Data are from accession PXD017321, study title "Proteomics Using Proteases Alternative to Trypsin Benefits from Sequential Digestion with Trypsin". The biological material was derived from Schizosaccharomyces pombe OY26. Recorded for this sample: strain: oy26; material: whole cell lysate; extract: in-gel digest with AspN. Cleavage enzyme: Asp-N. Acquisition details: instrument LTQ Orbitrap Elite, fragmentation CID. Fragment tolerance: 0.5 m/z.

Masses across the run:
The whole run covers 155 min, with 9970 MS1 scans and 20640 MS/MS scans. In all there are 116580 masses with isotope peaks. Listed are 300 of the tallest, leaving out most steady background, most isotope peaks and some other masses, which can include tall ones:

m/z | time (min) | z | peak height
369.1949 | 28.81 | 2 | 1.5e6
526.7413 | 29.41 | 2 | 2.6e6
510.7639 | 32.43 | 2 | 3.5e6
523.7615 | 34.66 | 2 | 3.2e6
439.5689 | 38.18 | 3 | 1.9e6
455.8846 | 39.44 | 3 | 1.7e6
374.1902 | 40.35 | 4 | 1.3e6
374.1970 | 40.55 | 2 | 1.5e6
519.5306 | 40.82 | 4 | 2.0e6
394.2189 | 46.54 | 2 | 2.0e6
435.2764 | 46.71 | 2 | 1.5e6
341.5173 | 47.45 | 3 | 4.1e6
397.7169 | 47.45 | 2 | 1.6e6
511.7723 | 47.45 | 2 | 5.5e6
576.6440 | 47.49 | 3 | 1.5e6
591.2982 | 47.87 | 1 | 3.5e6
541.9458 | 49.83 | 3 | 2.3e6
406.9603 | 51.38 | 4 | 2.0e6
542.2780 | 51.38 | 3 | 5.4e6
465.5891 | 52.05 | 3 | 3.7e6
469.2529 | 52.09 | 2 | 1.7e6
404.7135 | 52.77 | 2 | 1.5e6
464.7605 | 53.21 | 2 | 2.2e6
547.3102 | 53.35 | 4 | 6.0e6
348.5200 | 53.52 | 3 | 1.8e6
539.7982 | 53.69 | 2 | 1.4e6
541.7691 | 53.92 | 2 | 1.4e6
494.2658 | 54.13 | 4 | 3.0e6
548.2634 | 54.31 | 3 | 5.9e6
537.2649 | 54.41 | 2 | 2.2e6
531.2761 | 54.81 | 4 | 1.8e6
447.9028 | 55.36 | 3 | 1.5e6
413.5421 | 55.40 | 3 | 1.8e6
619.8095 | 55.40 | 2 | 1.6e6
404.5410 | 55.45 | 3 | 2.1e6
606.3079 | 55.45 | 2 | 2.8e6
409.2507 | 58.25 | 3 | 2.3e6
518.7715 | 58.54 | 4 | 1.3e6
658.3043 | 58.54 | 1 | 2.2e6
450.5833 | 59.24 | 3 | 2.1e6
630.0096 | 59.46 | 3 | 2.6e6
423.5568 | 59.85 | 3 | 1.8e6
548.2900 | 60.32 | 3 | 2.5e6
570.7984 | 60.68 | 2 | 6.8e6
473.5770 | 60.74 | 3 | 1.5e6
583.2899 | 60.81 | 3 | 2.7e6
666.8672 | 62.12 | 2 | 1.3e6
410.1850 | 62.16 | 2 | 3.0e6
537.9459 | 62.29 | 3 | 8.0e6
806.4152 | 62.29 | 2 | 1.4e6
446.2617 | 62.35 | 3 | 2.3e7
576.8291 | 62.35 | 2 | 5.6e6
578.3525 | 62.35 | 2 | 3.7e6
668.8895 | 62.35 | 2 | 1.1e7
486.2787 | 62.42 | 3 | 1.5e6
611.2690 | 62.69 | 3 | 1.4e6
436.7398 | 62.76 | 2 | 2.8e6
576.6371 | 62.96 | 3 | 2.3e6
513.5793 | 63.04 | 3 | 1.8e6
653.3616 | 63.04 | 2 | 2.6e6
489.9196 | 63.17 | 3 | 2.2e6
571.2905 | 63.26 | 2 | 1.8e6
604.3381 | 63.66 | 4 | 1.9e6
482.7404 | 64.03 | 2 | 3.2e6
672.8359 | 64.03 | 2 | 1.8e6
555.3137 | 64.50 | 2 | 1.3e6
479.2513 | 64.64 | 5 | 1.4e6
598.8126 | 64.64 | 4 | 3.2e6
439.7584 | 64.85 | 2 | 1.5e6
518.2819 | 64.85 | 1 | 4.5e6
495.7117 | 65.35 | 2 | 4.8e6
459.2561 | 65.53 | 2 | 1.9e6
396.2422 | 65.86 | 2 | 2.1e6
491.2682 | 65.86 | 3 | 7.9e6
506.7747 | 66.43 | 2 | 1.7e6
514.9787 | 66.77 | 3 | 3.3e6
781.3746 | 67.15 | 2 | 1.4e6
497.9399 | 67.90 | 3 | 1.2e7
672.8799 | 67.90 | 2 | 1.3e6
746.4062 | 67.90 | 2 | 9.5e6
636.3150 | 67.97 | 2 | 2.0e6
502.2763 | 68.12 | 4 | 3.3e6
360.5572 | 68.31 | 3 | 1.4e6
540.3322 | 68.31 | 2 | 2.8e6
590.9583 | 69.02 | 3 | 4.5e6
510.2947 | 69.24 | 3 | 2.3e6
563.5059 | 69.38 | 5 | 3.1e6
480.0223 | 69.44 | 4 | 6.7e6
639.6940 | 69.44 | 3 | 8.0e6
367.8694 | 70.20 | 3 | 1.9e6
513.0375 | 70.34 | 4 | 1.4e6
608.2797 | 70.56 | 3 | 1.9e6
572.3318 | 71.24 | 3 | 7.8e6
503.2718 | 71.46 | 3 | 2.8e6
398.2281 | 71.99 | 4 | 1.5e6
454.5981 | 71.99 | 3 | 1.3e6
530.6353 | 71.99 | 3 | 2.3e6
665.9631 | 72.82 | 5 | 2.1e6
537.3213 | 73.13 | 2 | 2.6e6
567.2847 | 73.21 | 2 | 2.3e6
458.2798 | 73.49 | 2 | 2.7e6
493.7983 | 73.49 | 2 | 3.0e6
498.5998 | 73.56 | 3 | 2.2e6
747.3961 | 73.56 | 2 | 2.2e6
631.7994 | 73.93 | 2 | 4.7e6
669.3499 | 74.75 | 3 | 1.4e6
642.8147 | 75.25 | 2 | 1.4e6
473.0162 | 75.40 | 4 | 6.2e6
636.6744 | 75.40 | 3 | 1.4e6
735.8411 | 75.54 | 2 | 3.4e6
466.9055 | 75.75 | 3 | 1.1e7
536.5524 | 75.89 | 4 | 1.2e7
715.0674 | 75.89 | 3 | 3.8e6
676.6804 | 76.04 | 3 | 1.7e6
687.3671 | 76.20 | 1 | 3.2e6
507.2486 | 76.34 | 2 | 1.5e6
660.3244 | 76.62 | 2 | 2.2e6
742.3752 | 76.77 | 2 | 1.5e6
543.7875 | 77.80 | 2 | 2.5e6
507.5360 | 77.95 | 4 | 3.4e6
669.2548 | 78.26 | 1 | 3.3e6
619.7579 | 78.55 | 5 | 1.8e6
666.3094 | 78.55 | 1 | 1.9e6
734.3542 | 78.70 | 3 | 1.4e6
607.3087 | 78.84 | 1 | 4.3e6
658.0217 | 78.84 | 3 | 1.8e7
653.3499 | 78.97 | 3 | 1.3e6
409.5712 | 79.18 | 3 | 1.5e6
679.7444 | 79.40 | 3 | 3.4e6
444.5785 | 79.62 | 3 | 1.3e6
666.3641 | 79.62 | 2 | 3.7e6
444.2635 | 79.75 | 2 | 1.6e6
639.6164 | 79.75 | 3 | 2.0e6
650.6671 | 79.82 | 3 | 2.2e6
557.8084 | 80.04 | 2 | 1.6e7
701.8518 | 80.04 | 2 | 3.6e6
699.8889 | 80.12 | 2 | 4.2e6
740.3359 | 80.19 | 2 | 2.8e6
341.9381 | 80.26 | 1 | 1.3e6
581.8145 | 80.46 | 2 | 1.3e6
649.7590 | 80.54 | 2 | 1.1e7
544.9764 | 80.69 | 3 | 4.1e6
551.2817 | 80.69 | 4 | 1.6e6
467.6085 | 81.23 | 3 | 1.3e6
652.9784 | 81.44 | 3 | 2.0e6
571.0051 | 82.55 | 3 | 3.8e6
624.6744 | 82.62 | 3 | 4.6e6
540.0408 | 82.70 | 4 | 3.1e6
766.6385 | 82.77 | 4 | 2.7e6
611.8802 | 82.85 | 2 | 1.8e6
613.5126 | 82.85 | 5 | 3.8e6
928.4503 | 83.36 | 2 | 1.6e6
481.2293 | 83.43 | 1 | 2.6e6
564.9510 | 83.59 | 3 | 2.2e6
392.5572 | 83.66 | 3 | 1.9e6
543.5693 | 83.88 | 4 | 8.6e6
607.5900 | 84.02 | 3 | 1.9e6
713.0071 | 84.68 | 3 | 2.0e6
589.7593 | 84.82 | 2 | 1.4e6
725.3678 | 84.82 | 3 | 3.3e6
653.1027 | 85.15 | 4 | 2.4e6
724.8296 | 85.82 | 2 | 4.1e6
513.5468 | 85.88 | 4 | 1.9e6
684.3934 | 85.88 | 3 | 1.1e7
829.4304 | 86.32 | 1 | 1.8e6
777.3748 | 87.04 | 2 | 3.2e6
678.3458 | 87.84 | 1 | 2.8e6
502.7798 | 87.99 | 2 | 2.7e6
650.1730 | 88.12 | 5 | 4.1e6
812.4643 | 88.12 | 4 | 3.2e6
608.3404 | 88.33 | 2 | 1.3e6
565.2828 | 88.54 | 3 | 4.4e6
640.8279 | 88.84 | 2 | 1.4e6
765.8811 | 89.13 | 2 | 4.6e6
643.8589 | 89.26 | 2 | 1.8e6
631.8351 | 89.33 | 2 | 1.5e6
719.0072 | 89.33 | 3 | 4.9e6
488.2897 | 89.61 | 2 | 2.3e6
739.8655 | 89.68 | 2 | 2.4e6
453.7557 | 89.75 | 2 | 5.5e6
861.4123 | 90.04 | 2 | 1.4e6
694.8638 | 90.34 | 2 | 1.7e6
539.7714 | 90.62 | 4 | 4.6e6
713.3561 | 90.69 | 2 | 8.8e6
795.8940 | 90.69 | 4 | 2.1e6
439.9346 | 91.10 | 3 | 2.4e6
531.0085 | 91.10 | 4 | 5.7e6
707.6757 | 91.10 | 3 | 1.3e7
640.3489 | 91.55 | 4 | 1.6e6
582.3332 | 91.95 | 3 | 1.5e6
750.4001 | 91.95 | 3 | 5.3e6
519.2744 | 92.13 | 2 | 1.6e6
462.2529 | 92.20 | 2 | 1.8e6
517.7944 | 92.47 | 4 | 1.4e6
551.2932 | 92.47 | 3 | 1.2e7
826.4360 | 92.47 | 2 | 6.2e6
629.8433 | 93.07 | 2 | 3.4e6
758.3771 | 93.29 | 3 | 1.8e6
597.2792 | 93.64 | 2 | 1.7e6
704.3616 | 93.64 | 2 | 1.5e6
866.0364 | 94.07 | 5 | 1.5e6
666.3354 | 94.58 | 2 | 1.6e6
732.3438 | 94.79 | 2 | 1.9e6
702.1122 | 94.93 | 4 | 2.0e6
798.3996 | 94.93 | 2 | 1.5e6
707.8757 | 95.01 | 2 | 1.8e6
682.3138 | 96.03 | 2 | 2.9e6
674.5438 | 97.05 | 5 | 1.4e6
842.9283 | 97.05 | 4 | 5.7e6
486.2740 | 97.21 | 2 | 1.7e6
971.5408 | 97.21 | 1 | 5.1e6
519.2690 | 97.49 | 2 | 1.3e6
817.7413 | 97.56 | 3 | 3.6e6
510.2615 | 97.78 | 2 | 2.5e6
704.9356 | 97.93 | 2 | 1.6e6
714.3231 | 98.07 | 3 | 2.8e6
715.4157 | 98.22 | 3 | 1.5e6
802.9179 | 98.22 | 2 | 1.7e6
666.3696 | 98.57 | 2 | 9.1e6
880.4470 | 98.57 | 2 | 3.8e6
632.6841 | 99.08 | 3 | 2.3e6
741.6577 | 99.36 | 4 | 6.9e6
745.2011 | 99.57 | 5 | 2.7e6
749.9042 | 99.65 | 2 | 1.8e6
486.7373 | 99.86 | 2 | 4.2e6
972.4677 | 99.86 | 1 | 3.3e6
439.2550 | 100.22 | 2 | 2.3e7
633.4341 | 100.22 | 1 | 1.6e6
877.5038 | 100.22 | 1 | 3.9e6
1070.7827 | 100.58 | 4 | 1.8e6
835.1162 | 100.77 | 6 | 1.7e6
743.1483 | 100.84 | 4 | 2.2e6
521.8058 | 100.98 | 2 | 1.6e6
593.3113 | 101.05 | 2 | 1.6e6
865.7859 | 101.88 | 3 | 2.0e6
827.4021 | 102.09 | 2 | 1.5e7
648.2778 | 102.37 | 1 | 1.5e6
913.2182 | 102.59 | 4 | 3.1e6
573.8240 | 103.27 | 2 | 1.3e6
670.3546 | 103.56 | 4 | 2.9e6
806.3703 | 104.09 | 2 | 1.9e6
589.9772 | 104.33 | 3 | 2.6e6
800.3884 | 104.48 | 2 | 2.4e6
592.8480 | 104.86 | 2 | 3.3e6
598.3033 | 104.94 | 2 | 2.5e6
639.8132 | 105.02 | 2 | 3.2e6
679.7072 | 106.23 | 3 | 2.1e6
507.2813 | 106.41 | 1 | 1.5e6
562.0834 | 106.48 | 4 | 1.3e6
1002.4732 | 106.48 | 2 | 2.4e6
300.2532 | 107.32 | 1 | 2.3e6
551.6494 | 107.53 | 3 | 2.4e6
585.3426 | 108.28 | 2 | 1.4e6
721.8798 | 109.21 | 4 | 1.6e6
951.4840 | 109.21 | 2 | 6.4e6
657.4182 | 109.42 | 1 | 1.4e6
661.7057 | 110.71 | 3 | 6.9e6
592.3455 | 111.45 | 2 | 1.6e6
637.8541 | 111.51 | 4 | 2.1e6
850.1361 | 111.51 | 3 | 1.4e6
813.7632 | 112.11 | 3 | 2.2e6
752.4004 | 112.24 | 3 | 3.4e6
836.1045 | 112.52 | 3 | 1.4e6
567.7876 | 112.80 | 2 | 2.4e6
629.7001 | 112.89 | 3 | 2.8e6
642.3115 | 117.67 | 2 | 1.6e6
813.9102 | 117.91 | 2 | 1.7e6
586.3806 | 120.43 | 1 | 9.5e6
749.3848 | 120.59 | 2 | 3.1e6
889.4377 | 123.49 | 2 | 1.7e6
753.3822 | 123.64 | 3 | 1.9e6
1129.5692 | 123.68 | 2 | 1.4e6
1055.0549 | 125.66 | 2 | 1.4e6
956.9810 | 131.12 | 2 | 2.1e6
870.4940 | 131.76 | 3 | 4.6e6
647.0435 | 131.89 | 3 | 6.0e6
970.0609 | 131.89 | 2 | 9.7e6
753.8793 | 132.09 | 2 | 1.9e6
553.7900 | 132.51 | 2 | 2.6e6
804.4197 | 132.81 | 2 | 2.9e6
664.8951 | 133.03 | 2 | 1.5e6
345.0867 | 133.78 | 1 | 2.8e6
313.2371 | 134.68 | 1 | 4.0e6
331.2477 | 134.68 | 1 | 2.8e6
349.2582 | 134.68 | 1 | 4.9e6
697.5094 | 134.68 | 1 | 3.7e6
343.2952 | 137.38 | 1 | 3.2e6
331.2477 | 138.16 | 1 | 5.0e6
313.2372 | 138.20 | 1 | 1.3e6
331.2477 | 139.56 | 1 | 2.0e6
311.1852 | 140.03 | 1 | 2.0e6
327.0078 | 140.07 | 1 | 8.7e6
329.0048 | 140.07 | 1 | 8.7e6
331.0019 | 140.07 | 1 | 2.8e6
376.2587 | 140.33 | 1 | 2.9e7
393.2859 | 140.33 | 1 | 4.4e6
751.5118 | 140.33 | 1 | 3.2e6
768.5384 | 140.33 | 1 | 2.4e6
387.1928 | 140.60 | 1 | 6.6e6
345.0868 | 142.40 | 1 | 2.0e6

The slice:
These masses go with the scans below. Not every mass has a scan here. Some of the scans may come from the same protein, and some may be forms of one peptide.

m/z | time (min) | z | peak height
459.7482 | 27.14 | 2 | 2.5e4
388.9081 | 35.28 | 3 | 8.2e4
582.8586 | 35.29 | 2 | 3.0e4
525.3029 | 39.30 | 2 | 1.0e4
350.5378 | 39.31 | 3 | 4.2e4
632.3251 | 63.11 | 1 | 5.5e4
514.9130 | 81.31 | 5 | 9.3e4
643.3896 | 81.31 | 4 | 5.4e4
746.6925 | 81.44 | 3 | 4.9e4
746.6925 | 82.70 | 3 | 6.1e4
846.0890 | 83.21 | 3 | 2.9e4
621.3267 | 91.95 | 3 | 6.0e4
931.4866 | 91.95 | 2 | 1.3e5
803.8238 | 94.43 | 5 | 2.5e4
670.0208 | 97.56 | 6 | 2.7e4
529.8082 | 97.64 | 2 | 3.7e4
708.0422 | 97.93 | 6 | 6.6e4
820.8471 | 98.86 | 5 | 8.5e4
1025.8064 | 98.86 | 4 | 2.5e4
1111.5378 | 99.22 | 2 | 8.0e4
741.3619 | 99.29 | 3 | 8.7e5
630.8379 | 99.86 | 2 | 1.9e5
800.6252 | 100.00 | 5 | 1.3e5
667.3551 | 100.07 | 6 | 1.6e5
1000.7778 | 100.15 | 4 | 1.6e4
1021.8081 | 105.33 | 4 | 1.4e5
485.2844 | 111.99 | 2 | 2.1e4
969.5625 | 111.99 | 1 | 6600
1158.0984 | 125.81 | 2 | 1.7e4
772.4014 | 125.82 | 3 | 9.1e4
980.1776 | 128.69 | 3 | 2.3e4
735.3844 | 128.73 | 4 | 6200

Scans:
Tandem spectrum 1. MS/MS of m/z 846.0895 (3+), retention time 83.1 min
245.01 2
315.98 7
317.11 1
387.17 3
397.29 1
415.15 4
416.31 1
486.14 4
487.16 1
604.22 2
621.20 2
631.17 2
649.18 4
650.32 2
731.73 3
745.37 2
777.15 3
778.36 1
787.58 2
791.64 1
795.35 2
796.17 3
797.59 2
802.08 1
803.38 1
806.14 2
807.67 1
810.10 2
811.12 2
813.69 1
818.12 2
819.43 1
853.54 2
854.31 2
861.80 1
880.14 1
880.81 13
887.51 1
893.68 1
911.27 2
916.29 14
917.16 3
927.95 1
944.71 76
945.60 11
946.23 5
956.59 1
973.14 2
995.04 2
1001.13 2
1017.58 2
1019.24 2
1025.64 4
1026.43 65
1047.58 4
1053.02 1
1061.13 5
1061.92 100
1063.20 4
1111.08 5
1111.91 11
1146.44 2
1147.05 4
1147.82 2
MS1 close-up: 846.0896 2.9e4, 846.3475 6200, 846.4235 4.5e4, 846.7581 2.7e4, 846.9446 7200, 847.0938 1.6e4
Candidates: {"DEAVAYGAAVQAAVLTNKADSDKTQ": "very likely, 90%"}
Labelled peaks:
795.35: y15(2+)
880.81: y17(2+) +AV
916.29: y18(2+) +A
944.71: y19(2+) +G
1026.43: y20(2+) +Y
1061.92: y21(2+) +A
1111.08: y22(2+) +V
1147.05: y23(2+) +A
315.98: b3 +DEA
415.15: b4 +V
486.14: b5 +A
649.18: b6 +Y
777.15: b8 +GA
416.31: b4 M+1
487.16: b5 M+1
650.32: b6 M+1

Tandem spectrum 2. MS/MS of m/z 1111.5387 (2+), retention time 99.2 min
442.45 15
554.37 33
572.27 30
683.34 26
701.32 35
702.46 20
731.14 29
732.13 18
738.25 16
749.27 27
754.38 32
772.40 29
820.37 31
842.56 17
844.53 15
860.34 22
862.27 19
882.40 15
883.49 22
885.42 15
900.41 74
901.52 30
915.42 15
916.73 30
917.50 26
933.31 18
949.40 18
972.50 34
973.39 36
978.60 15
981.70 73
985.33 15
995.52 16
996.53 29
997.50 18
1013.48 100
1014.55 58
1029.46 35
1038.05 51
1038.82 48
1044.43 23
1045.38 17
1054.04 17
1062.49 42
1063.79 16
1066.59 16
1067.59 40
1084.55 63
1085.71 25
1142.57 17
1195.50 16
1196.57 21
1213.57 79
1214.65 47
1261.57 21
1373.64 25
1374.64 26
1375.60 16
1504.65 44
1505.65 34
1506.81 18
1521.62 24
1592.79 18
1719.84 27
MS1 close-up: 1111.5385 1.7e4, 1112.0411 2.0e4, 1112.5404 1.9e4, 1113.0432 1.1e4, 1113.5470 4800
Candidates: {"DKSKIEAQLAEC[Carbamidomethyl]MSQLELE": "near certain, 99%"}
Labelled peaks:
1521.62: y13
1054.04: y18(2+)
572.27: b5
701.32: b6 +E
772.40: b7 +A
900.41: b8 +Q
1013.48: b9 +L
1084.55: b10 +A
1213.57: b11 +E
1373.64: b12 +C[Carbamidomethyl]
1504.65: b13 +M
1719.84: b15 +SQ
860.34: b15(2+)
981.70: b17(2+) +LE
1038.05: b18(2+) +L
554.37: b5-H2O
683.34: b6-H2O
754.38: b7-H2O
882.40: b8-H2O
883.49: b8-NH3
995.52: b9-H2O
996.53: b9-NH3
1066.59: b10-H2O
1195.50: b11-H2O
1196.57: b11-NH3
702.46: b6 M+1
901.52: b8 M+1
997.50: b9-NH3 M+1
1014.55: b9 M+1
1085.71: b10 M+1
1214.65: b11 M+1
1374.64: b12 M+1
1505.65: b13 M+1

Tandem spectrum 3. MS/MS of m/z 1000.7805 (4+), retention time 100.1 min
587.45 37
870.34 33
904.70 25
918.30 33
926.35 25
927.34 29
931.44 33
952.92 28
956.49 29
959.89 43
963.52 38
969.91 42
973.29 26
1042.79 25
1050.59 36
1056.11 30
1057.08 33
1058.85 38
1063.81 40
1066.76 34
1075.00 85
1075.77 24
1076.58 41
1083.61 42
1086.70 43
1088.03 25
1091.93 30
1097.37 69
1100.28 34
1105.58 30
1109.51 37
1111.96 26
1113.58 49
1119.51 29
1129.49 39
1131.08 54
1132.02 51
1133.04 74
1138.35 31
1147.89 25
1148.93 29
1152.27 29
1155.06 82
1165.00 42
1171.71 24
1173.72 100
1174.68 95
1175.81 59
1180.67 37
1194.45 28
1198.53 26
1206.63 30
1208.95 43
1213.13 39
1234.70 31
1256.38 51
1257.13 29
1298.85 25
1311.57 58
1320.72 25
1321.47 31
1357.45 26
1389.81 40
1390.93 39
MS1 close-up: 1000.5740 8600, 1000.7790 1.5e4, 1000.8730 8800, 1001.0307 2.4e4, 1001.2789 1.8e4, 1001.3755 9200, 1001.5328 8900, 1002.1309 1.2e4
Candidates: {"DFAKKLEAKSQLESYISNIETTISEPNVMMKLKRG via the M+1 peak": "very likely, 90%"}
Labelled peaks:
1076.58: y9
1173.72: y10 +P
1389.81: y12 +SE
1131.08: y20(2+)
1213.13: y21(2+) +Y
1256.38: y22(2+) +S
1320.72: y23(2+) +E
1083.61: b19(2+)
1198.53: b21(2+) +ET
1390.93: y12 M+1

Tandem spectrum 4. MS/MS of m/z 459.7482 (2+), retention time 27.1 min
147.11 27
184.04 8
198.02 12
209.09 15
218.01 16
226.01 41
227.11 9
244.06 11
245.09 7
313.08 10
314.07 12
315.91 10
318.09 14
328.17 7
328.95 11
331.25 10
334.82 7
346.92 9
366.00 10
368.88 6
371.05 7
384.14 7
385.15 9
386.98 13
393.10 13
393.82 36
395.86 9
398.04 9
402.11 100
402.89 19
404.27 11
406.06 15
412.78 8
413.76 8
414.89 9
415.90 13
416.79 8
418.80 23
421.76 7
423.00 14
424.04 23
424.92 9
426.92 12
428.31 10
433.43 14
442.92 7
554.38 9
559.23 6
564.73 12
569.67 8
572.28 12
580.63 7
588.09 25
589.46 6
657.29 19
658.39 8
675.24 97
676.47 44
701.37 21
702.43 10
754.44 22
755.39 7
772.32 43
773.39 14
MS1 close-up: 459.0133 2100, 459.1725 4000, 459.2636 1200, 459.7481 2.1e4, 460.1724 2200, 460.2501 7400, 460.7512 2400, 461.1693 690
Compared with scan 2, the neutral mass is about 1303.58 Da lighter. The peaks in common include that scan's b5, b6 and b7. Moved by the same mass, divided by the ion's charge: scan 2's y13 to 218.01 (y2 here), y18(2+) to 402.11 (y7(2+) here).
Candidates: {"DKSKIEAQ": "near certain, 99%"}
Labelled peaks:
147.11: y1 +Q
218.01: y2 +A
346.92: y3 +E
588.09: y5 +KI
675.24: y6 +S
402.11: y7(2+) +K
244.06: b2 +DK
331.25: b3 +S
572.28: b5 +KI
701.37: b6 +E
772.32: b7 +A
657.29: y6-H2O
226.01: b2-H2O
313.08: b3-H2O
314.07: b3-NH3
702.43: b6 M+1
773.39: b7 M+1

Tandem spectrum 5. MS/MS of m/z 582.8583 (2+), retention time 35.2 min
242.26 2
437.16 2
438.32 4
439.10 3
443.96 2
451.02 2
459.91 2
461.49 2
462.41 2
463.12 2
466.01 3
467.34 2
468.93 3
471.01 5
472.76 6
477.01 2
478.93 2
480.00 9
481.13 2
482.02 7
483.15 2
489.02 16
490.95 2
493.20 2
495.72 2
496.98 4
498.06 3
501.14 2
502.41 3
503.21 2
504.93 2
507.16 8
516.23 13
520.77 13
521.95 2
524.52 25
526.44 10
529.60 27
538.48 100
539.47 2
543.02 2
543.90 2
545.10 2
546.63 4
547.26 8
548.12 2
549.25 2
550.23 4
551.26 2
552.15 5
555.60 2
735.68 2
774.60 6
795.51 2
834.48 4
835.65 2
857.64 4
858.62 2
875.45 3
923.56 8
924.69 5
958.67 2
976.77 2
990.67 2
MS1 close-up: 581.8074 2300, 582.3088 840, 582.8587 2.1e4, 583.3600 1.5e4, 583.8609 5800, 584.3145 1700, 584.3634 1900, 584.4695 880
Candidates: {"IKKRTFTTVA": "near certain, 99%"}
Labelled peaks:
538.48: y5
923.56: y8 +KRT
242.26: b2 +IK
526.44: b4 +KR
774.60: b6 +TF
976.77: b8 +TT
489.02: b8(2+)
857.64: b7-H2O
958.67: b8-H2O
480.00: b8-H2O(2+)
529.60: b9-H2O(2+)
539.47: y5 M+1
924.69: y8 M+1

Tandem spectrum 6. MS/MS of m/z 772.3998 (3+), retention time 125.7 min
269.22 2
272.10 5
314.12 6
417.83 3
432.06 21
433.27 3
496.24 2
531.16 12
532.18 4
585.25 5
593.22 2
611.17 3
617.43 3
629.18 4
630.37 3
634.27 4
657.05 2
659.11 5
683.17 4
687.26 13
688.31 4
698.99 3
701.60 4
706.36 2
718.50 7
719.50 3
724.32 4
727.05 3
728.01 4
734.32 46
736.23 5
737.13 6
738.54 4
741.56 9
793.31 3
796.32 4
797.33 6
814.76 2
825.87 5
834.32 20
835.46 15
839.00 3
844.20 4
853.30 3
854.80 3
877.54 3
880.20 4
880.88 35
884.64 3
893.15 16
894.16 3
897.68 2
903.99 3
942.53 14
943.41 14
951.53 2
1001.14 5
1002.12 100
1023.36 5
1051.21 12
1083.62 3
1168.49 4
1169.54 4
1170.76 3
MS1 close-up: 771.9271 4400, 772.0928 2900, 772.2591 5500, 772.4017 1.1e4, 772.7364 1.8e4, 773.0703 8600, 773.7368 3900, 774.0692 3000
Candidates: {"DVVPLSLGVAMEGNVFGVVC[Carbamidomethyl]PR": "near certain, 99%"}
Labelled peaks:
272.10: y2 +PR
432.06: y3 +C[Carbamidomethyl]
531.16: y4 +V
687.26: y6 +GV
834.32: y7 +F
796.32: y15(2+)
1051.21: y20(2+)
314.12: b3 +DVV
611.17: b6 +PLS
724.32: b7 +L
951.53: b10 +GVA
741.56: b15(2+)
893.15: b18(2+) +FGV
942.53: b19(2+) +V
593.22: b6-H2O
706.36: b7-H2O
532.18: y4 M+1
688.31: y6 M+1

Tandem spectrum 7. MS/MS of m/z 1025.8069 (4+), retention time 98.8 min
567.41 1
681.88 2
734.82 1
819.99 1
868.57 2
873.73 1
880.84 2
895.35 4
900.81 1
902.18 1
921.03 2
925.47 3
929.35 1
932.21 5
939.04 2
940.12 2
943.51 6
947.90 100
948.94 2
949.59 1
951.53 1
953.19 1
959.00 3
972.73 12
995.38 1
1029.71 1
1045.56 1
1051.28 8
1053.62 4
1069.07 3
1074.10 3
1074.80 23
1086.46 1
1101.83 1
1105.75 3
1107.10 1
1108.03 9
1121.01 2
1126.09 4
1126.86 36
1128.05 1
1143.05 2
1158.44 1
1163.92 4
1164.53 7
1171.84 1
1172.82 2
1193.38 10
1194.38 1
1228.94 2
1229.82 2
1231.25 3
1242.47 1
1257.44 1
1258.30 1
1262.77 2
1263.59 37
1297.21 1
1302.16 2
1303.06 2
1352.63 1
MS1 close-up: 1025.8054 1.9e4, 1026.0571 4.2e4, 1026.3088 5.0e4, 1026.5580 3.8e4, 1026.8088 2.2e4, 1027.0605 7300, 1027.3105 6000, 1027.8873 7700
Candidates: {"DVVPLSLGVAM[Oxidation]EGNVFGVVC[Carbamidomethyl]PRNTPIPTIKKRTFTTVA": "very likely, 90%"}
Labelled peaks:
1164.53: y10
972.73: y17(2+)
1302.16: y23(2+)
868.57: y23(3+)
1193.38: y33(3+)

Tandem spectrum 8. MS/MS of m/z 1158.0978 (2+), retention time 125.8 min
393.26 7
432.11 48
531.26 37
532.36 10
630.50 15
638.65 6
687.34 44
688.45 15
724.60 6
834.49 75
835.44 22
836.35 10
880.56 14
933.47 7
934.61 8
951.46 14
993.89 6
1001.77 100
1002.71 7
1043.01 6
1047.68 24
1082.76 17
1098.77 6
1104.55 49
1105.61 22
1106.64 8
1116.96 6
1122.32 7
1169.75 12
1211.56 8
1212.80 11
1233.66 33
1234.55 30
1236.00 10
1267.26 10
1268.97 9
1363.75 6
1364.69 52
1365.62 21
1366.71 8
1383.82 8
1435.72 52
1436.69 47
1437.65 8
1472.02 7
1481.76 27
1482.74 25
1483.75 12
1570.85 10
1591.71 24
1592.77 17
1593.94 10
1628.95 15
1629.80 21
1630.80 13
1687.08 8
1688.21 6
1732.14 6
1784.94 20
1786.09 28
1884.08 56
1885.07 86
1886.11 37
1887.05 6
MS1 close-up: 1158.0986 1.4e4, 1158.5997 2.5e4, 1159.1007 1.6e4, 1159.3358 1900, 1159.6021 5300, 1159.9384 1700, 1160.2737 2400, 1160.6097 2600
Same neutral mass as scan 6, at another charge and at about the same time. The peaks in common include scan 6's b7, b10, y3, y4, y6 and y7.
Candidates: {"DVVPLSLGVAMEGNVFGVVC[Carbamidomethyl]PR": "near certain, 99%"}
Labelled peaks:
432.11: y3 +C[Carbamidomethyl]PR
531.26: y4 +V
630.50: y5 +V
687.34: y6 +G
834.49: y7 +F
1047.68: y9 +NV
1104.55: y10 +G
1233.66: y11 +E
1364.69: y12 +M
1435.72: y13 +A
1591.71: y15 +GV
1001.77: y19(2+)
724.60: b7
880.56: b9 +GV
951.46: b10 +A
1082.76: b11 +M
1211.56: b12 +E
1481.76: b15 +GNV
1628.95: b16 +F
1784.94: b18 +GV
1884.08: b19 +V
393.26: b4-H2O
532.36: y4 M+1
688.45: y6 M+1
835.44: y7 M+1
1105.61: y10 M+1
1234.55: y11 M+1
1365.62: y12 M+1
1436.69: y13 M+1
1482.74: b15 M+1
1592.77: y15 M+1

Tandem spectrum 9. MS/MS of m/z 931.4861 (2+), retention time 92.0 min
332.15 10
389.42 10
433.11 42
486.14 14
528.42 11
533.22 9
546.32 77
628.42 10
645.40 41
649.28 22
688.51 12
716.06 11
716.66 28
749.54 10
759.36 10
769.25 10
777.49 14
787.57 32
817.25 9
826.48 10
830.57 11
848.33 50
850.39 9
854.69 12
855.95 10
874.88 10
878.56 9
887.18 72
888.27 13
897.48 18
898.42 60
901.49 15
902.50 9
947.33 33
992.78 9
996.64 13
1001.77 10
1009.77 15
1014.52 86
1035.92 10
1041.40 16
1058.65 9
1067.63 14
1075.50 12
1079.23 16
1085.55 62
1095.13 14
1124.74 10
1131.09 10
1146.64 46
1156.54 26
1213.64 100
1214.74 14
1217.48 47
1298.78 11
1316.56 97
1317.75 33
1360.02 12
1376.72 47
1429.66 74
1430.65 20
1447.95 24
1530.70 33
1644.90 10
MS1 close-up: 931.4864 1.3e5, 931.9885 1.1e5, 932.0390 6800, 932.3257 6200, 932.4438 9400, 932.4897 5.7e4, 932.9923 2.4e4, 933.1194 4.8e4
Relative to scan 1, this peptide measures about 674.29 Da lighter. Recurring here: that scan's b5, b6 and b8.
Candidates: {"DEAVAYGAAVQAAVLTNKA": "near certain, 99%"}
Labelled peaks:
332.15: y3 +NKA
433.11: y4 +T
546.32: y5 +L
645.40: y6 +V
787.57: y8 +AA
1014.52: y10 +VQ
1085.55: y11 +A
1156.54: y12 +A
1213.64: y13 +G
1376.72: y14 +Y
1447.95: y15 +A
486.14: b5
649.28: b6 +Y
777.49: b8 +GA
848.33: b9 +A
947.33: b10 +V
1075.50: b11 +Q
1146.64: b12 +A
1217.48: b13 +A
1316.56: b14 +V
1429.66: b15 +L
1530.70: b16 +T
1644.90: b17 +N
887.18: b18(2+) +K
897.48: y9-H2O
1067.63: y11-H2O
759.36: b8-H2O
1214.74: y13 M+1
1317.75: b14 M+1
1430.65: b15 M+1

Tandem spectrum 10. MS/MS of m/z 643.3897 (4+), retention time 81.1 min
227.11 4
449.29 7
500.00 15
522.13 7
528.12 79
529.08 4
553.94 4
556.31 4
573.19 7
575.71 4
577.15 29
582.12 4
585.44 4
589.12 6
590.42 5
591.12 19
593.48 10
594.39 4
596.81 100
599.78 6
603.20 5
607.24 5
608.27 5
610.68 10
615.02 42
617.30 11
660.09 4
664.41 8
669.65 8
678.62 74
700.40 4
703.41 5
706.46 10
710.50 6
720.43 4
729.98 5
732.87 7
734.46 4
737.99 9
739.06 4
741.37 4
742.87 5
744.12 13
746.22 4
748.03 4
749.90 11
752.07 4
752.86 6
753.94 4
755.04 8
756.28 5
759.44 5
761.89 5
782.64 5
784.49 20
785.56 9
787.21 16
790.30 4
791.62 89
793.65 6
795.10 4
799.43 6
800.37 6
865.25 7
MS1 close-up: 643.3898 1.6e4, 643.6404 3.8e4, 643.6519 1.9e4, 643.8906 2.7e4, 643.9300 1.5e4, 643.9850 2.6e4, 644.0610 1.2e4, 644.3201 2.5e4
Candidates: {"DALRKAELRLKRTVQKAFASLR": "very likely, 90%"}
Labelled peaks:
593.48: y5
664.41: y6 +A
596.81: y15(3+)
784.49: b7
594.39: y5 M+1
785.56: b7 M+1

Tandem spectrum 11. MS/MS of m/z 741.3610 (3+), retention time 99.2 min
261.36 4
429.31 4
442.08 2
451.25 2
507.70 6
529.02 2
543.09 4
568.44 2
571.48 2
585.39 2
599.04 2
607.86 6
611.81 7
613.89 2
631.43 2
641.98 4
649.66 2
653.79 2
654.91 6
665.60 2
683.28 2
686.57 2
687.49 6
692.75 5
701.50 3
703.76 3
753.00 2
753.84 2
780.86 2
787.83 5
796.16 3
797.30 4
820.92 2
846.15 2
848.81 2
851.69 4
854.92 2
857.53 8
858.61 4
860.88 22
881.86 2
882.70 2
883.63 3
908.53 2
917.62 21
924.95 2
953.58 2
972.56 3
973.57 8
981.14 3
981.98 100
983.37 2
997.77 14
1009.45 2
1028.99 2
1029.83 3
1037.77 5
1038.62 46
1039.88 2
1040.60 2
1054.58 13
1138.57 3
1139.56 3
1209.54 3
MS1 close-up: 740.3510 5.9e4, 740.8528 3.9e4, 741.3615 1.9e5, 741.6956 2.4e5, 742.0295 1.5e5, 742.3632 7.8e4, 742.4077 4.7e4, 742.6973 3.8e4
Candidates: {"DKSKIEAQLAEC[Carbamidomethyl]MSQLELE": "near certain, 99%"}
Labelled peaks:
631.43: y5
1009.45: y8 +C[Carbamidomethyl]MS
1138.57: y9 +E
1209.54: y10 +A
701.50: b6
543.09: b10(2+)
687.49: b12(2+) +EC[Carbamidomethyl]
860.88: b15(2+) +MSQ
683.28: b6-H2O

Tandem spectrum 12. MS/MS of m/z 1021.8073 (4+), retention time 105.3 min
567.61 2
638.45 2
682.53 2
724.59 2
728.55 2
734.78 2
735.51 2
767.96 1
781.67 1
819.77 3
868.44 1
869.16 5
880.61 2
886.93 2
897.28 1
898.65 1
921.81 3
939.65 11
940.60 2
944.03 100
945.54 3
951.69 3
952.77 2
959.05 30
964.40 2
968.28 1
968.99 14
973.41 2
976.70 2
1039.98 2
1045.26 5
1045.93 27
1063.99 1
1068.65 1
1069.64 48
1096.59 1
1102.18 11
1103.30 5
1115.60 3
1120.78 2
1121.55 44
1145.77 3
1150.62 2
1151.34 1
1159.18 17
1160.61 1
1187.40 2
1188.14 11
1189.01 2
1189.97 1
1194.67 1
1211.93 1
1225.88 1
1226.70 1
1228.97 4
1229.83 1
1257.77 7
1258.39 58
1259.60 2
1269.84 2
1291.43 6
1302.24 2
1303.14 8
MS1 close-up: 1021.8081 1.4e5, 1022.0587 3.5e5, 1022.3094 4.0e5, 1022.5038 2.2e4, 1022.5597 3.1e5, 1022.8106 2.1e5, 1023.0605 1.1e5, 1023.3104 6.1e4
Candidates: {"DVVPLSLGVAMEGNVFGVVC[Carbamidomethyl]PRNTPIPTIKKRTFTTVA": "very likely, 90%"}
Labelled peaks:
1228.97: y22(2+)
819.77: y22(3+)
939.65: y25(3+) +NVF
1102.18: y30(3+)
1257.77: y35(3+)
724.59: b7
951.69: b10 +GVA
952.77: b10 M+1

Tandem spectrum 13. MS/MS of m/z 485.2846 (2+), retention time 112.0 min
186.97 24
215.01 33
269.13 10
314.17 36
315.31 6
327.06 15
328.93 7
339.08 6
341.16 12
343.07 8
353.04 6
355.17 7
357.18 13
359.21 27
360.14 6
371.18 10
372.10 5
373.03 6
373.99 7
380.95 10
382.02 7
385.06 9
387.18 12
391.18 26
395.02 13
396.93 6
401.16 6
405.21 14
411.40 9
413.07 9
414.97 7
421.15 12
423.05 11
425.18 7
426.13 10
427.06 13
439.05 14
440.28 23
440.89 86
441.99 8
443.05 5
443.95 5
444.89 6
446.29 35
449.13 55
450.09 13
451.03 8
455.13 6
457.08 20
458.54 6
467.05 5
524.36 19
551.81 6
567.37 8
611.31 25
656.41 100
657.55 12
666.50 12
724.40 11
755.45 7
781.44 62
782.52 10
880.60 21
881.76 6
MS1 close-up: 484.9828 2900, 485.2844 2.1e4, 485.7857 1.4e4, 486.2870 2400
Compared with scan 6, the neutral mass is about 1345.62 Da lighter. Recurring here: that scan's b3, b6 and b7.
Candidates: {"DVVPLSLGVA": "near certain, 99%"}
Labelled peaks:
359.21: y4
446.29: y5 +S
656.41: y7 +PL
755.45: y8 +V
215.01: b2 +DV
314.17: b3 +V
524.36: b5 +PL
611.31: b6 +S
724.40: b7 +L
781.44: b8 +G
880.60: b9 +V
341.16: y4-H2O
360.14: y4 M+1
657.55: y7 M+1
782.52: b8 M+1
881.76: b9 M+1

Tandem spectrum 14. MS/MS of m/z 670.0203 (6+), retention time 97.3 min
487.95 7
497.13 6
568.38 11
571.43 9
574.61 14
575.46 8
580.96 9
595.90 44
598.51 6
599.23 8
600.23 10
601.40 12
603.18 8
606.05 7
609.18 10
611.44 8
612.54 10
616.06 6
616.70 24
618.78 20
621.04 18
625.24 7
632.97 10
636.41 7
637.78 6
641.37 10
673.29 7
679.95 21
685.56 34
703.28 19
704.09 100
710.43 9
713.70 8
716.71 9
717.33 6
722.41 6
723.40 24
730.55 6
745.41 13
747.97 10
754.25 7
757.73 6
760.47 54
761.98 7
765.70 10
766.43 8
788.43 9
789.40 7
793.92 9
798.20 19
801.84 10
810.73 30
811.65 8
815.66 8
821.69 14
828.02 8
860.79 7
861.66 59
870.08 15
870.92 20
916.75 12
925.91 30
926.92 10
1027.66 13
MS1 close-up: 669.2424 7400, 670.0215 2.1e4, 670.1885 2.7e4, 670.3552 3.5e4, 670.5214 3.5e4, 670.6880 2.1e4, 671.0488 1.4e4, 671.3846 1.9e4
Candidates: {"DFAKKLEAKSQLESYISNIETTISEPNVMM[Oxidation]KLKRG": "toss-up, 50%", "DFAKKLEAKSQLESYISNIETTISEPNVM[Oxidation]MKLKRG": "toss-up, 40%"}
Labelled peaks (top candidate):
601.40: y5
788.43: b14(2+)
870.08: b15(2+) +Y
703.28: b6 or y12(2+)

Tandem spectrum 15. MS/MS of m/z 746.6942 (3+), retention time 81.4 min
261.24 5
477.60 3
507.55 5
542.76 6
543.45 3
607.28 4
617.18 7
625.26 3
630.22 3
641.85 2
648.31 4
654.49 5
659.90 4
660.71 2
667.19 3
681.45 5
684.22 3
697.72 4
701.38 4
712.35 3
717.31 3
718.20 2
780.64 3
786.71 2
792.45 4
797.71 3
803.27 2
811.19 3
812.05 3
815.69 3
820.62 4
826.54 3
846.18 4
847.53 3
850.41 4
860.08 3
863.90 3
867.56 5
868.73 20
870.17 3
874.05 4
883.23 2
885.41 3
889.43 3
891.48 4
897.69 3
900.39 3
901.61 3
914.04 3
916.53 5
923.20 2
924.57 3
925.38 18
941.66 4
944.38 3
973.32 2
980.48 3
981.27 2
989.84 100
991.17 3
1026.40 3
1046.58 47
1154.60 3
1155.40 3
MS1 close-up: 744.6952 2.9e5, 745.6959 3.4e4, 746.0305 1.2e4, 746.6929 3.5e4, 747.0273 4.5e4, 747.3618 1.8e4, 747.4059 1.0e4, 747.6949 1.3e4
Compared with scan 2, this peptide measures about 16.00 Da heavier. The peaks in common include scan 2's b8. Shifted by that mass, divided by the ion's charge: scan 2's b15(2+) to 868.73, b17(2+) to 989.84.
Candidates: {"DKSKIEAQLAEC[Carbamidomethyl]M[Oxidation]SQLELE": "near certain, 99%"}
Labelled peaks:
261.24: y2 +LE
1154.60: y9
900.39: b8
868.73: b15(2+)
925.38: b16(2+) +L
989.84: b17(2+) +E

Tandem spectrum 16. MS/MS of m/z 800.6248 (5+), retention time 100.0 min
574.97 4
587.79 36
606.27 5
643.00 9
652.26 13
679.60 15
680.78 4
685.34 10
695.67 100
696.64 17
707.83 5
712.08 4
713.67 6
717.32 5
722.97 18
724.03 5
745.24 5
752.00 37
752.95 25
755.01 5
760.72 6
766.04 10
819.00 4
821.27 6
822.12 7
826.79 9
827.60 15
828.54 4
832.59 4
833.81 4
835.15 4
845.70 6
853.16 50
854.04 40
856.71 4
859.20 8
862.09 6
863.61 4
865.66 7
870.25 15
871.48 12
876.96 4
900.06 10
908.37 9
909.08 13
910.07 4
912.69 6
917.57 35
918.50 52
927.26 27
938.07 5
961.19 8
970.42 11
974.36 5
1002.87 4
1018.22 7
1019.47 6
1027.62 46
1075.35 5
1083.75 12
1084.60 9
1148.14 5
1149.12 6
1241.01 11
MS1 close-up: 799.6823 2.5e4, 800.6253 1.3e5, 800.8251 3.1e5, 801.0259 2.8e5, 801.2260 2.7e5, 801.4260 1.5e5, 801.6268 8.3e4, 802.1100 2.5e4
Candidates: {"DFAKKLEAKSQLESYISNIETTISEPNVMMKLKRG": "very likely, 90%"}
Labelled peaks:
863.61: y7
587.79: y10(2+) +PNV
695.67: y12(2+) +SE
752.00: y13(2+) +I
853.16: y15(2+) +TT
917.57: y16(2+) +E
918.50: y24(3+)
832.59: b7
870.25: b15(2+)
970.42: b17(2+) +IS
1083.75: b19(2+) +NI
722.97: b19(3+)
1148.14: b20(2+) +E
766.04: b20(3+)
900.06: b24(3+)
685.34: b6-H2O or b18(3+)
961.19: b17-H2O(2+) or y25(3+)

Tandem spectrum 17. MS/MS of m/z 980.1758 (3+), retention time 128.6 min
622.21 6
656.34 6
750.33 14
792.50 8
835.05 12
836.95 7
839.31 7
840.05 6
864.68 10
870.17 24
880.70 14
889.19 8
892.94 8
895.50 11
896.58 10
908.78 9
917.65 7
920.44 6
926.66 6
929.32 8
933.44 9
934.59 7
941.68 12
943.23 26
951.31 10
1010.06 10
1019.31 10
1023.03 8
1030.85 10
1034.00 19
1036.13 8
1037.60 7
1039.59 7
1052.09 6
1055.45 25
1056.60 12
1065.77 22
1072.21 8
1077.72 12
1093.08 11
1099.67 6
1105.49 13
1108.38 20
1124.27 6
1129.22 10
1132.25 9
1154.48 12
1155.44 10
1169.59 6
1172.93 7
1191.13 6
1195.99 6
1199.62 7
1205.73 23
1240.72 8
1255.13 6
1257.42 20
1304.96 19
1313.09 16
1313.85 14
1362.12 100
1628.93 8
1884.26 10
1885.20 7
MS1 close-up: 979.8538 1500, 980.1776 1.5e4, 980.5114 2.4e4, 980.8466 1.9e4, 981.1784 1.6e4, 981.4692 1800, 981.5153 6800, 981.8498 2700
Against scan 8, this peptide measures about 623.32 Da heavier. Recurring here: scan 8's b9, b10 and b16. Moved by the same mass, divided by the ion's charge: scan 8's y3 to 1055.45 (y9 here), y4 to 1154.48 (y10 here), y19(2+) to 1313.09 (y25(2+) here).
Candidates: {"DVVPLSLGVAMEGNVFGVVC[Carbamidomethyl]PRNTPIPT": "very likely, 90%"}
Labelled peaks:
895.50: y8
1055.45: y9 +C[Carbamidomethyl]
1154.48: y10 +V
864.68: y16(2+)
929.32: y17(2+) +E
1108.38: y21(2+)
1313.09: y25(2+)
880.70: b9
951.31: b10 +A
1628.93: b16
892.94: b18(2+) +GV
1362.12: b26(2+)
1037.60: y9-H2O
1240.72: a13
933.44: b10-H2O or b19-H2O(2+)
1056.60: y9 M+1
1155.44: y10 M+1

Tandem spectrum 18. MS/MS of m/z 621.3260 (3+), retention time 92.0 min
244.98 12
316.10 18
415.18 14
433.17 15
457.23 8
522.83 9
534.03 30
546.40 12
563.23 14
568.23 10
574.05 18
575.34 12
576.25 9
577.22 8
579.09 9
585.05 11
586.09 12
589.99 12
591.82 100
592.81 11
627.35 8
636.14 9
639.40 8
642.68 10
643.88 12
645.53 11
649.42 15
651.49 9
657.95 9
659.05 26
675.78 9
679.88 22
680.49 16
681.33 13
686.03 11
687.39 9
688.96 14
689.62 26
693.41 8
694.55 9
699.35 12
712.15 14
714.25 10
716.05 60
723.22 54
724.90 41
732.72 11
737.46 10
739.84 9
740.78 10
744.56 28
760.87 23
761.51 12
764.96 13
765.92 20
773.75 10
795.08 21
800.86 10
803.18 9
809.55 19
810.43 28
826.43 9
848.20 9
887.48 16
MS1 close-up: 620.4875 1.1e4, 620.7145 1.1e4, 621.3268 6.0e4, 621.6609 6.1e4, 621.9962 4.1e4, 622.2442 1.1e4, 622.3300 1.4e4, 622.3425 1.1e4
Same neutral mass as scan 9, at another charge and at about the same time. The peaks in common include scan 9's b6, y4, y5 and y6.
Candidates: {"DEAVAYGAAVQAAVLTNKA": "near certain, 99%"}
Labelled peaks:
433.17: y4
546.40: y5 +L
645.53: y6 +V
579.09: y12(2+)
688.96: y14(2+) +YG
809.55: y17(2+) +AVA
244.98: b2 +DE
316.10: b3 +A
415.18: b4 +V
649.42: b6 +AY
574.05: b12(2+)
659.05: b14(2+) +AV
765.92: b16(2+) +LT

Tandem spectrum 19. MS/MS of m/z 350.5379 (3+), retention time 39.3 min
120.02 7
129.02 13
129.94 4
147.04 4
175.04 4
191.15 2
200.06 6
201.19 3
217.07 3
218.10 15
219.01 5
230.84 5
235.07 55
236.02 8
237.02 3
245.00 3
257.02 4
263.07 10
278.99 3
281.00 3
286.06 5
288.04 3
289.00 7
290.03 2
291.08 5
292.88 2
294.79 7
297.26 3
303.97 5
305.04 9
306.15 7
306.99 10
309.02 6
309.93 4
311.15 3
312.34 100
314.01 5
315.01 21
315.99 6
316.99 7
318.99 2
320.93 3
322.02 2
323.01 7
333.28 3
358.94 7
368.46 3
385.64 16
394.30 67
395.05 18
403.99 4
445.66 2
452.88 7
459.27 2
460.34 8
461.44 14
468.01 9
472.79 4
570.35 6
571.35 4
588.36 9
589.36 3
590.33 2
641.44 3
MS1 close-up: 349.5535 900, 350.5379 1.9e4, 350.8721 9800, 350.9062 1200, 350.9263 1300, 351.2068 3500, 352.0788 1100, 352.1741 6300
Candidates: {"DFAKKLEAK": "near certain, 99%"}
Labelled peaks:
147.04: y1 +K
218.10: y2 +A
460.34: y4 +LE
588.36: y5 +K
394.30: y7(2+) +AK
468.01: y8(2+) +F
312.34: y8(3+)
263.07: b2 +DF
129.02: y1-H2O
235.07: a2
120.02: F immonium
589.36: y5 M+1

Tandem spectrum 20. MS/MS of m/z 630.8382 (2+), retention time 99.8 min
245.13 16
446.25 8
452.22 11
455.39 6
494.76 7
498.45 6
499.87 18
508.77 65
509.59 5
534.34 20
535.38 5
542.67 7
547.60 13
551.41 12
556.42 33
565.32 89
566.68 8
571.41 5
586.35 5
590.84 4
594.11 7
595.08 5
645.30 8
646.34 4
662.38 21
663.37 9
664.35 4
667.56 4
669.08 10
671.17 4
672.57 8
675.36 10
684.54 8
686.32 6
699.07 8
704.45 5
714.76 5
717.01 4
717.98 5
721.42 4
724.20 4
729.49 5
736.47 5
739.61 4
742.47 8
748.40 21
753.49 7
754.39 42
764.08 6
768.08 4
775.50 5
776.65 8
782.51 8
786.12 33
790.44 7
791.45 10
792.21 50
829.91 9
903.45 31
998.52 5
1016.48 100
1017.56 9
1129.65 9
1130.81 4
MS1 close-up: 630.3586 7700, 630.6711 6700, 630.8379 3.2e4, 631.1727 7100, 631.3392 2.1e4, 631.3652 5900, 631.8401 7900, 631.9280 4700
Candidates: {"DSDKTQDLLLL": "near certain, 99%"}
Labelled peaks:
245.13: y2 +LL
586.35: y5 +DLL
446.25: b4
675.36: b6 +TQ
790.44: b7 +D
903.45: b8 +L
452.22: b8(2+)
1016.48: b9 +L
508.77: b9(2+)
1129.65: b10 +L
565.32: b10(2+)
998.52: b9-H2O
1017.56: b9 M+1
1130.81: b10 M+1

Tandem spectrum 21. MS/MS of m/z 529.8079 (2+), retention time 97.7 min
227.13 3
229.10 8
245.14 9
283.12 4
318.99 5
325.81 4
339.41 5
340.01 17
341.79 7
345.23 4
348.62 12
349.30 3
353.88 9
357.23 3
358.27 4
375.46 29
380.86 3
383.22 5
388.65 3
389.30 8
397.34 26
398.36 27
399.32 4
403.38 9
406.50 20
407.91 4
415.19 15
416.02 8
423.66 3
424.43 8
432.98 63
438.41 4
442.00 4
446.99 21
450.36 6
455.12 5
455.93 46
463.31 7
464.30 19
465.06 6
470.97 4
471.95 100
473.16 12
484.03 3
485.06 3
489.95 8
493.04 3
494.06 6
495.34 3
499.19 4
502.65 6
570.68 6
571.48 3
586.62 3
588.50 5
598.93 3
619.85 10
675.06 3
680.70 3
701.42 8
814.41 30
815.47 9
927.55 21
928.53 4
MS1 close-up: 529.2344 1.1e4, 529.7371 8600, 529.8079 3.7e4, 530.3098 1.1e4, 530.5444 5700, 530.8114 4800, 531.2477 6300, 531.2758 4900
Relative to scan 20, the neutral mass is about 202.06 Da lighter. Shared peaks include scan 20's y2. Shifted by that mass, divided by the ion's charge: scan 20's b8 to 701.42 (b6 here), b9 to 814.41 (b7 here), b10 to 927.55 (b8 here), b10(2+) to 464.30 (b8(2+) here).
Candidates: {"DKTQDLLLL": "near certain, 99%"}
Labelled peaks:
245.14: y2 +LL
358.27: y3 +L
815.47: y7
345.23: b3 +DKT
701.42: b6 +QDL
814.41: b7 +L
927.55: b8 +L
464.30: b8(2+)
455.12: b4-H2O
928.53: b8 M+1

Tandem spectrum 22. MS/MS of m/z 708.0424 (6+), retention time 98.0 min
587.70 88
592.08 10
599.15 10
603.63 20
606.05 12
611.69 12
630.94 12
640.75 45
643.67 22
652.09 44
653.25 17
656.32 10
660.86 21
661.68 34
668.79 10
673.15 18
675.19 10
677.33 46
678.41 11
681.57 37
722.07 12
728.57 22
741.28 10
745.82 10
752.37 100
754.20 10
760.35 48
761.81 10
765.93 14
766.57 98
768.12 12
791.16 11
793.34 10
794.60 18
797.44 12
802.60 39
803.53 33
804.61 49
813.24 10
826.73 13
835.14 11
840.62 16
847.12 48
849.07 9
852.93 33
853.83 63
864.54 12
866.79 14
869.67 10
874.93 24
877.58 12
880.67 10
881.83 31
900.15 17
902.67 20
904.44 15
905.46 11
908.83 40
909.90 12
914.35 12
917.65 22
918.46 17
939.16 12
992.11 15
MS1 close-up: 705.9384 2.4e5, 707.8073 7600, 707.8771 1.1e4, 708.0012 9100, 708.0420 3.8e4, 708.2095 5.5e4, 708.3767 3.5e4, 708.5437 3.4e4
Candidates: {"DKDFAKKLEAKSQLESYISNIETTISEPNVMMKLKRG via the M+1 peak": "very likely, 85%"}
Labelled peaks:
681.57: b12(2+)
847.12: b22(3+)

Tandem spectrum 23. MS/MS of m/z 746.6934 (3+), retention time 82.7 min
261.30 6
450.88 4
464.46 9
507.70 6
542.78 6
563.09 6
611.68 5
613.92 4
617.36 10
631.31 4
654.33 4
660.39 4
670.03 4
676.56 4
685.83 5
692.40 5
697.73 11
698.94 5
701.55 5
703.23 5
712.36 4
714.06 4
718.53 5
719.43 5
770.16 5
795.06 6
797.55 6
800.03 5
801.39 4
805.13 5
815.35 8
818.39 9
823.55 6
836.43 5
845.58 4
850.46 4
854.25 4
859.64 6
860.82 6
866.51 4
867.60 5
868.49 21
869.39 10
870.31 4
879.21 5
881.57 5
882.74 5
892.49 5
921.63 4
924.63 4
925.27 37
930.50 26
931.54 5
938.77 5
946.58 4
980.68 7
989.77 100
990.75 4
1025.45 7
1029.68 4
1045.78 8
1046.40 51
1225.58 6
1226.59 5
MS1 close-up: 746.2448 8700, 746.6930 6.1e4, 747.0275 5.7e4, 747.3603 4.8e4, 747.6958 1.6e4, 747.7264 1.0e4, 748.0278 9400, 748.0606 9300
Same precursor as scan 15. Recurring here: that scan's b15(2+), b16(2+), b17(2+) and y2.
Candidates: {"DKSKIEAQLAEC[Carbamidomethyl]M[Oxidation]SQLELE": "near certain, 99%"}
Labelled peaks:
261.30: y2 +LE
631.31: y5 +QLE
718.53: y6 +S
1025.45: y8 +C[Carbamidomethyl]M[Oxidation]
1225.58: y10 +AE
868.49: b15(2+)
925.27: b16(2+) +L
617.36: b16(3+)
989.77: b17(2+) +E
1046.40: b18(2+) +L
697.73: b18(3+)
1226.59: y10 M+1

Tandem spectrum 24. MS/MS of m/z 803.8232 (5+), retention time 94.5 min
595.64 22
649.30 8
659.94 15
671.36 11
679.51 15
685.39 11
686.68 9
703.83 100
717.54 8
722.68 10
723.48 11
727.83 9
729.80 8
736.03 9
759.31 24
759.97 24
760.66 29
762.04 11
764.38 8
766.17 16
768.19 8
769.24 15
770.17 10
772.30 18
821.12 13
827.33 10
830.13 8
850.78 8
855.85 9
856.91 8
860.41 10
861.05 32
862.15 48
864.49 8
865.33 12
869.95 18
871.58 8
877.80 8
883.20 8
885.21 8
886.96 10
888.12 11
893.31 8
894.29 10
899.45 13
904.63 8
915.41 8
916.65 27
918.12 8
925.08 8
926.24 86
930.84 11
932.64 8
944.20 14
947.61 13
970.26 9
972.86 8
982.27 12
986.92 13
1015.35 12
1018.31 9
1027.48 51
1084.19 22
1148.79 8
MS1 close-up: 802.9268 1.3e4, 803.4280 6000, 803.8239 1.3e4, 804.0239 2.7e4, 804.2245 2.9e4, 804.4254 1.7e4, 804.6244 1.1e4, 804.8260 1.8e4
Candidates: {"DFAKKLEAKSQLESYISNIETTISEPNVMM[Oxidation]KLKRG": "toss-up, 45%", "DFAKKLEAKSQLESYISNIETTISEPNVM[Oxidation]MKLKRG": "toss-up, 45%"}
Labelled peaks (top candidate):
861.05: y15(2+)
982.27: y17(2+) +IE
970.26: b17(2+)
1027.48: b18(2+) +N
685.39: b6-H2O or b18(3+)

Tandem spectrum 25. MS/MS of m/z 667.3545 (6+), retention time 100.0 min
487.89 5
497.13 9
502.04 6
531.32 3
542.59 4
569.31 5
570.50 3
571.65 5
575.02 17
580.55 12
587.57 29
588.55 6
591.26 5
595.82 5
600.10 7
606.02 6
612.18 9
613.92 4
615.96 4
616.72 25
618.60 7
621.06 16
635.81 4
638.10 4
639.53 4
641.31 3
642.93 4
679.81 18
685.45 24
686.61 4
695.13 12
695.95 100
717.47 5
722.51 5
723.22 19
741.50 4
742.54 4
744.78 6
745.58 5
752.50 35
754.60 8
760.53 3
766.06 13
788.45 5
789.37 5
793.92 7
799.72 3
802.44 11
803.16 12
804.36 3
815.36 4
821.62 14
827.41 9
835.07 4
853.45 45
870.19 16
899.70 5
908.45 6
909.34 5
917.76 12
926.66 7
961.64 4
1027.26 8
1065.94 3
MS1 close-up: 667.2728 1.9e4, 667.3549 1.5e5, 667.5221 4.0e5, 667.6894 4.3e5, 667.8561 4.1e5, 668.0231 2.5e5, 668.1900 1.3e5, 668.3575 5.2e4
Same neutral mass as scan 16, in a different charge state and at about the same time. The peaks in common include that scan's b15(2+), b20(3+), y10(2+) and y15(2+).
Candidates: {"DFAKKLEAKSQLESYISNIETTISEPNVMMKLKRG": "very likely, 90%"}
Labelled peaks:
587.57: y10(2+)
802.44: y14(2+)
853.45: y15(2+) +T
870.19: b15(2+)
766.06: b20(3+)
685.45: b6-H2O or b18(3+)
917.76: y16(2+) or b16-H2O(2+)

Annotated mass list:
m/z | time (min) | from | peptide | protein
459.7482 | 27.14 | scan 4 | DKSKIEAQ | sks2
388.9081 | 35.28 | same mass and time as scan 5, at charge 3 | IKKRTFTTVA | sks2
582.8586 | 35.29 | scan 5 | IKKRTFTTVA | sks2
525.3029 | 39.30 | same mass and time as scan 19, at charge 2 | DFAKKLEAK | sks2
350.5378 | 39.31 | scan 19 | DFAKKLEAK | sks2
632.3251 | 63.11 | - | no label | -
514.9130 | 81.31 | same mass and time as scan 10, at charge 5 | DALRKAELRLKRTVQKAFASLR | sks2
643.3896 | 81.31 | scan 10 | DALRKAELRLKRTVQKAFASLR | sks2
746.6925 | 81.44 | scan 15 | DKSKIEAQLAEC[Carbamidomethyl]M[Oxidation]SQLELE | sks2
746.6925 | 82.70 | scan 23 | DKSKIEAQLAEC[Carbamidomethyl]M[Oxidation]SQLELE | sks2
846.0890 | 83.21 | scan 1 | DEAVAYGAAVQAAVLTNKADSDKTQ | sks2
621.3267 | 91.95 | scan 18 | DEAVAYGAAVQAAVLTNKA | sks2
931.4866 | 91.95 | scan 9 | DEAVAYGAAVQAAVLTNKA | sks2
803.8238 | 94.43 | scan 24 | DFAKKLEAKSQLESYISNIETTISEPNVMM[Oxidation]KLKRG (site uncertain) | sks2
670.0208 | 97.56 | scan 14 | DFAKKLEAKSQLESYISNIETTISEPNVMM[Oxidation]KLKRG (site uncertain) | sks2
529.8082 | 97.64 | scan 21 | DKTQDLLLL | sks2
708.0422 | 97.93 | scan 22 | DKDFAKKLEAKSQLESYISNIETTISEPNVMMKLKRG via the M+1 peak | sks2
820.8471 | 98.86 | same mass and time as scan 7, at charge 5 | DVVPLSLGVAM[Oxidation]EGNVFGVVC[Carbamidomethyl]PRNTPIPTIKKRTFTTVA | sks2
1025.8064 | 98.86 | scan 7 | DVVPLSLGVAM[Oxidation]EGNVFGVVC[Carbamidomethyl]PRNTPIPTIKKRTFTTVA | sks2
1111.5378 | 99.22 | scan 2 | DKSKIEAQLAEC[Carbamidomethyl]MSQLELE | sks2
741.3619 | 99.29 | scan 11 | DKSKIEAQLAEC[Carbamidomethyl]MSQLELE | sks2
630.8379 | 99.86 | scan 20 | DSDKTQDLLLL | sks2
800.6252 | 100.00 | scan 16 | DFAKKLEAKSQLESYISNIETTISEPNVMMKLKRG | sks2
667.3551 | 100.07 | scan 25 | DFAKKLEAKSQLESYISNIETTISEPNVMMKLKRG | sks2
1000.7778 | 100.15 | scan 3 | DFAKKLEAKSQLESYISNIETTISEPNVMMKLKRG via the M+1 peak | sks2
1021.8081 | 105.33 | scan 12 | DVVPLSLGVAMEGNVFGVVC[Carbamidomethyl]PRNTPIPTIKKRTFTTVA | sks2
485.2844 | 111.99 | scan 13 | DVVPLSLGVA | sks2
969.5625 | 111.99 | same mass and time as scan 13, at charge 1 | DVVPLSLGVA | sks2
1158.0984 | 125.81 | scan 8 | DVVPLSLGVAMEGNVFGVVC[Carbamidomethyl]PR | sks2
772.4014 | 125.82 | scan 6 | DVVPLSLGVAMEGNVFGVVC[Carbamidomethyl]PR | sks2
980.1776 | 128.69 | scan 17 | DVVPLSLGVAMEGNVFGVVC[Carbamidomethyl]PRNTPIPT | sks2
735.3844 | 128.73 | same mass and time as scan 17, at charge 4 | DVVPLSLGVAMEGNVFGVVC[Carbamidomethyl]PRNTPIPT | sks2

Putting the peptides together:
- Scans 1, 2, 3, 4, 5, 6, 7, 8, 9, 10, 11, 12, 13, 14, 15, 16, 17, 18, 19, 20, 21, 22, 23, 24 and 25: 15 peptides of Ribosome-associated molecular chaperone sks2 (sks2, Q10284). These scans cover residues 368-435, 532-587 and 592-613 of its 613 residues.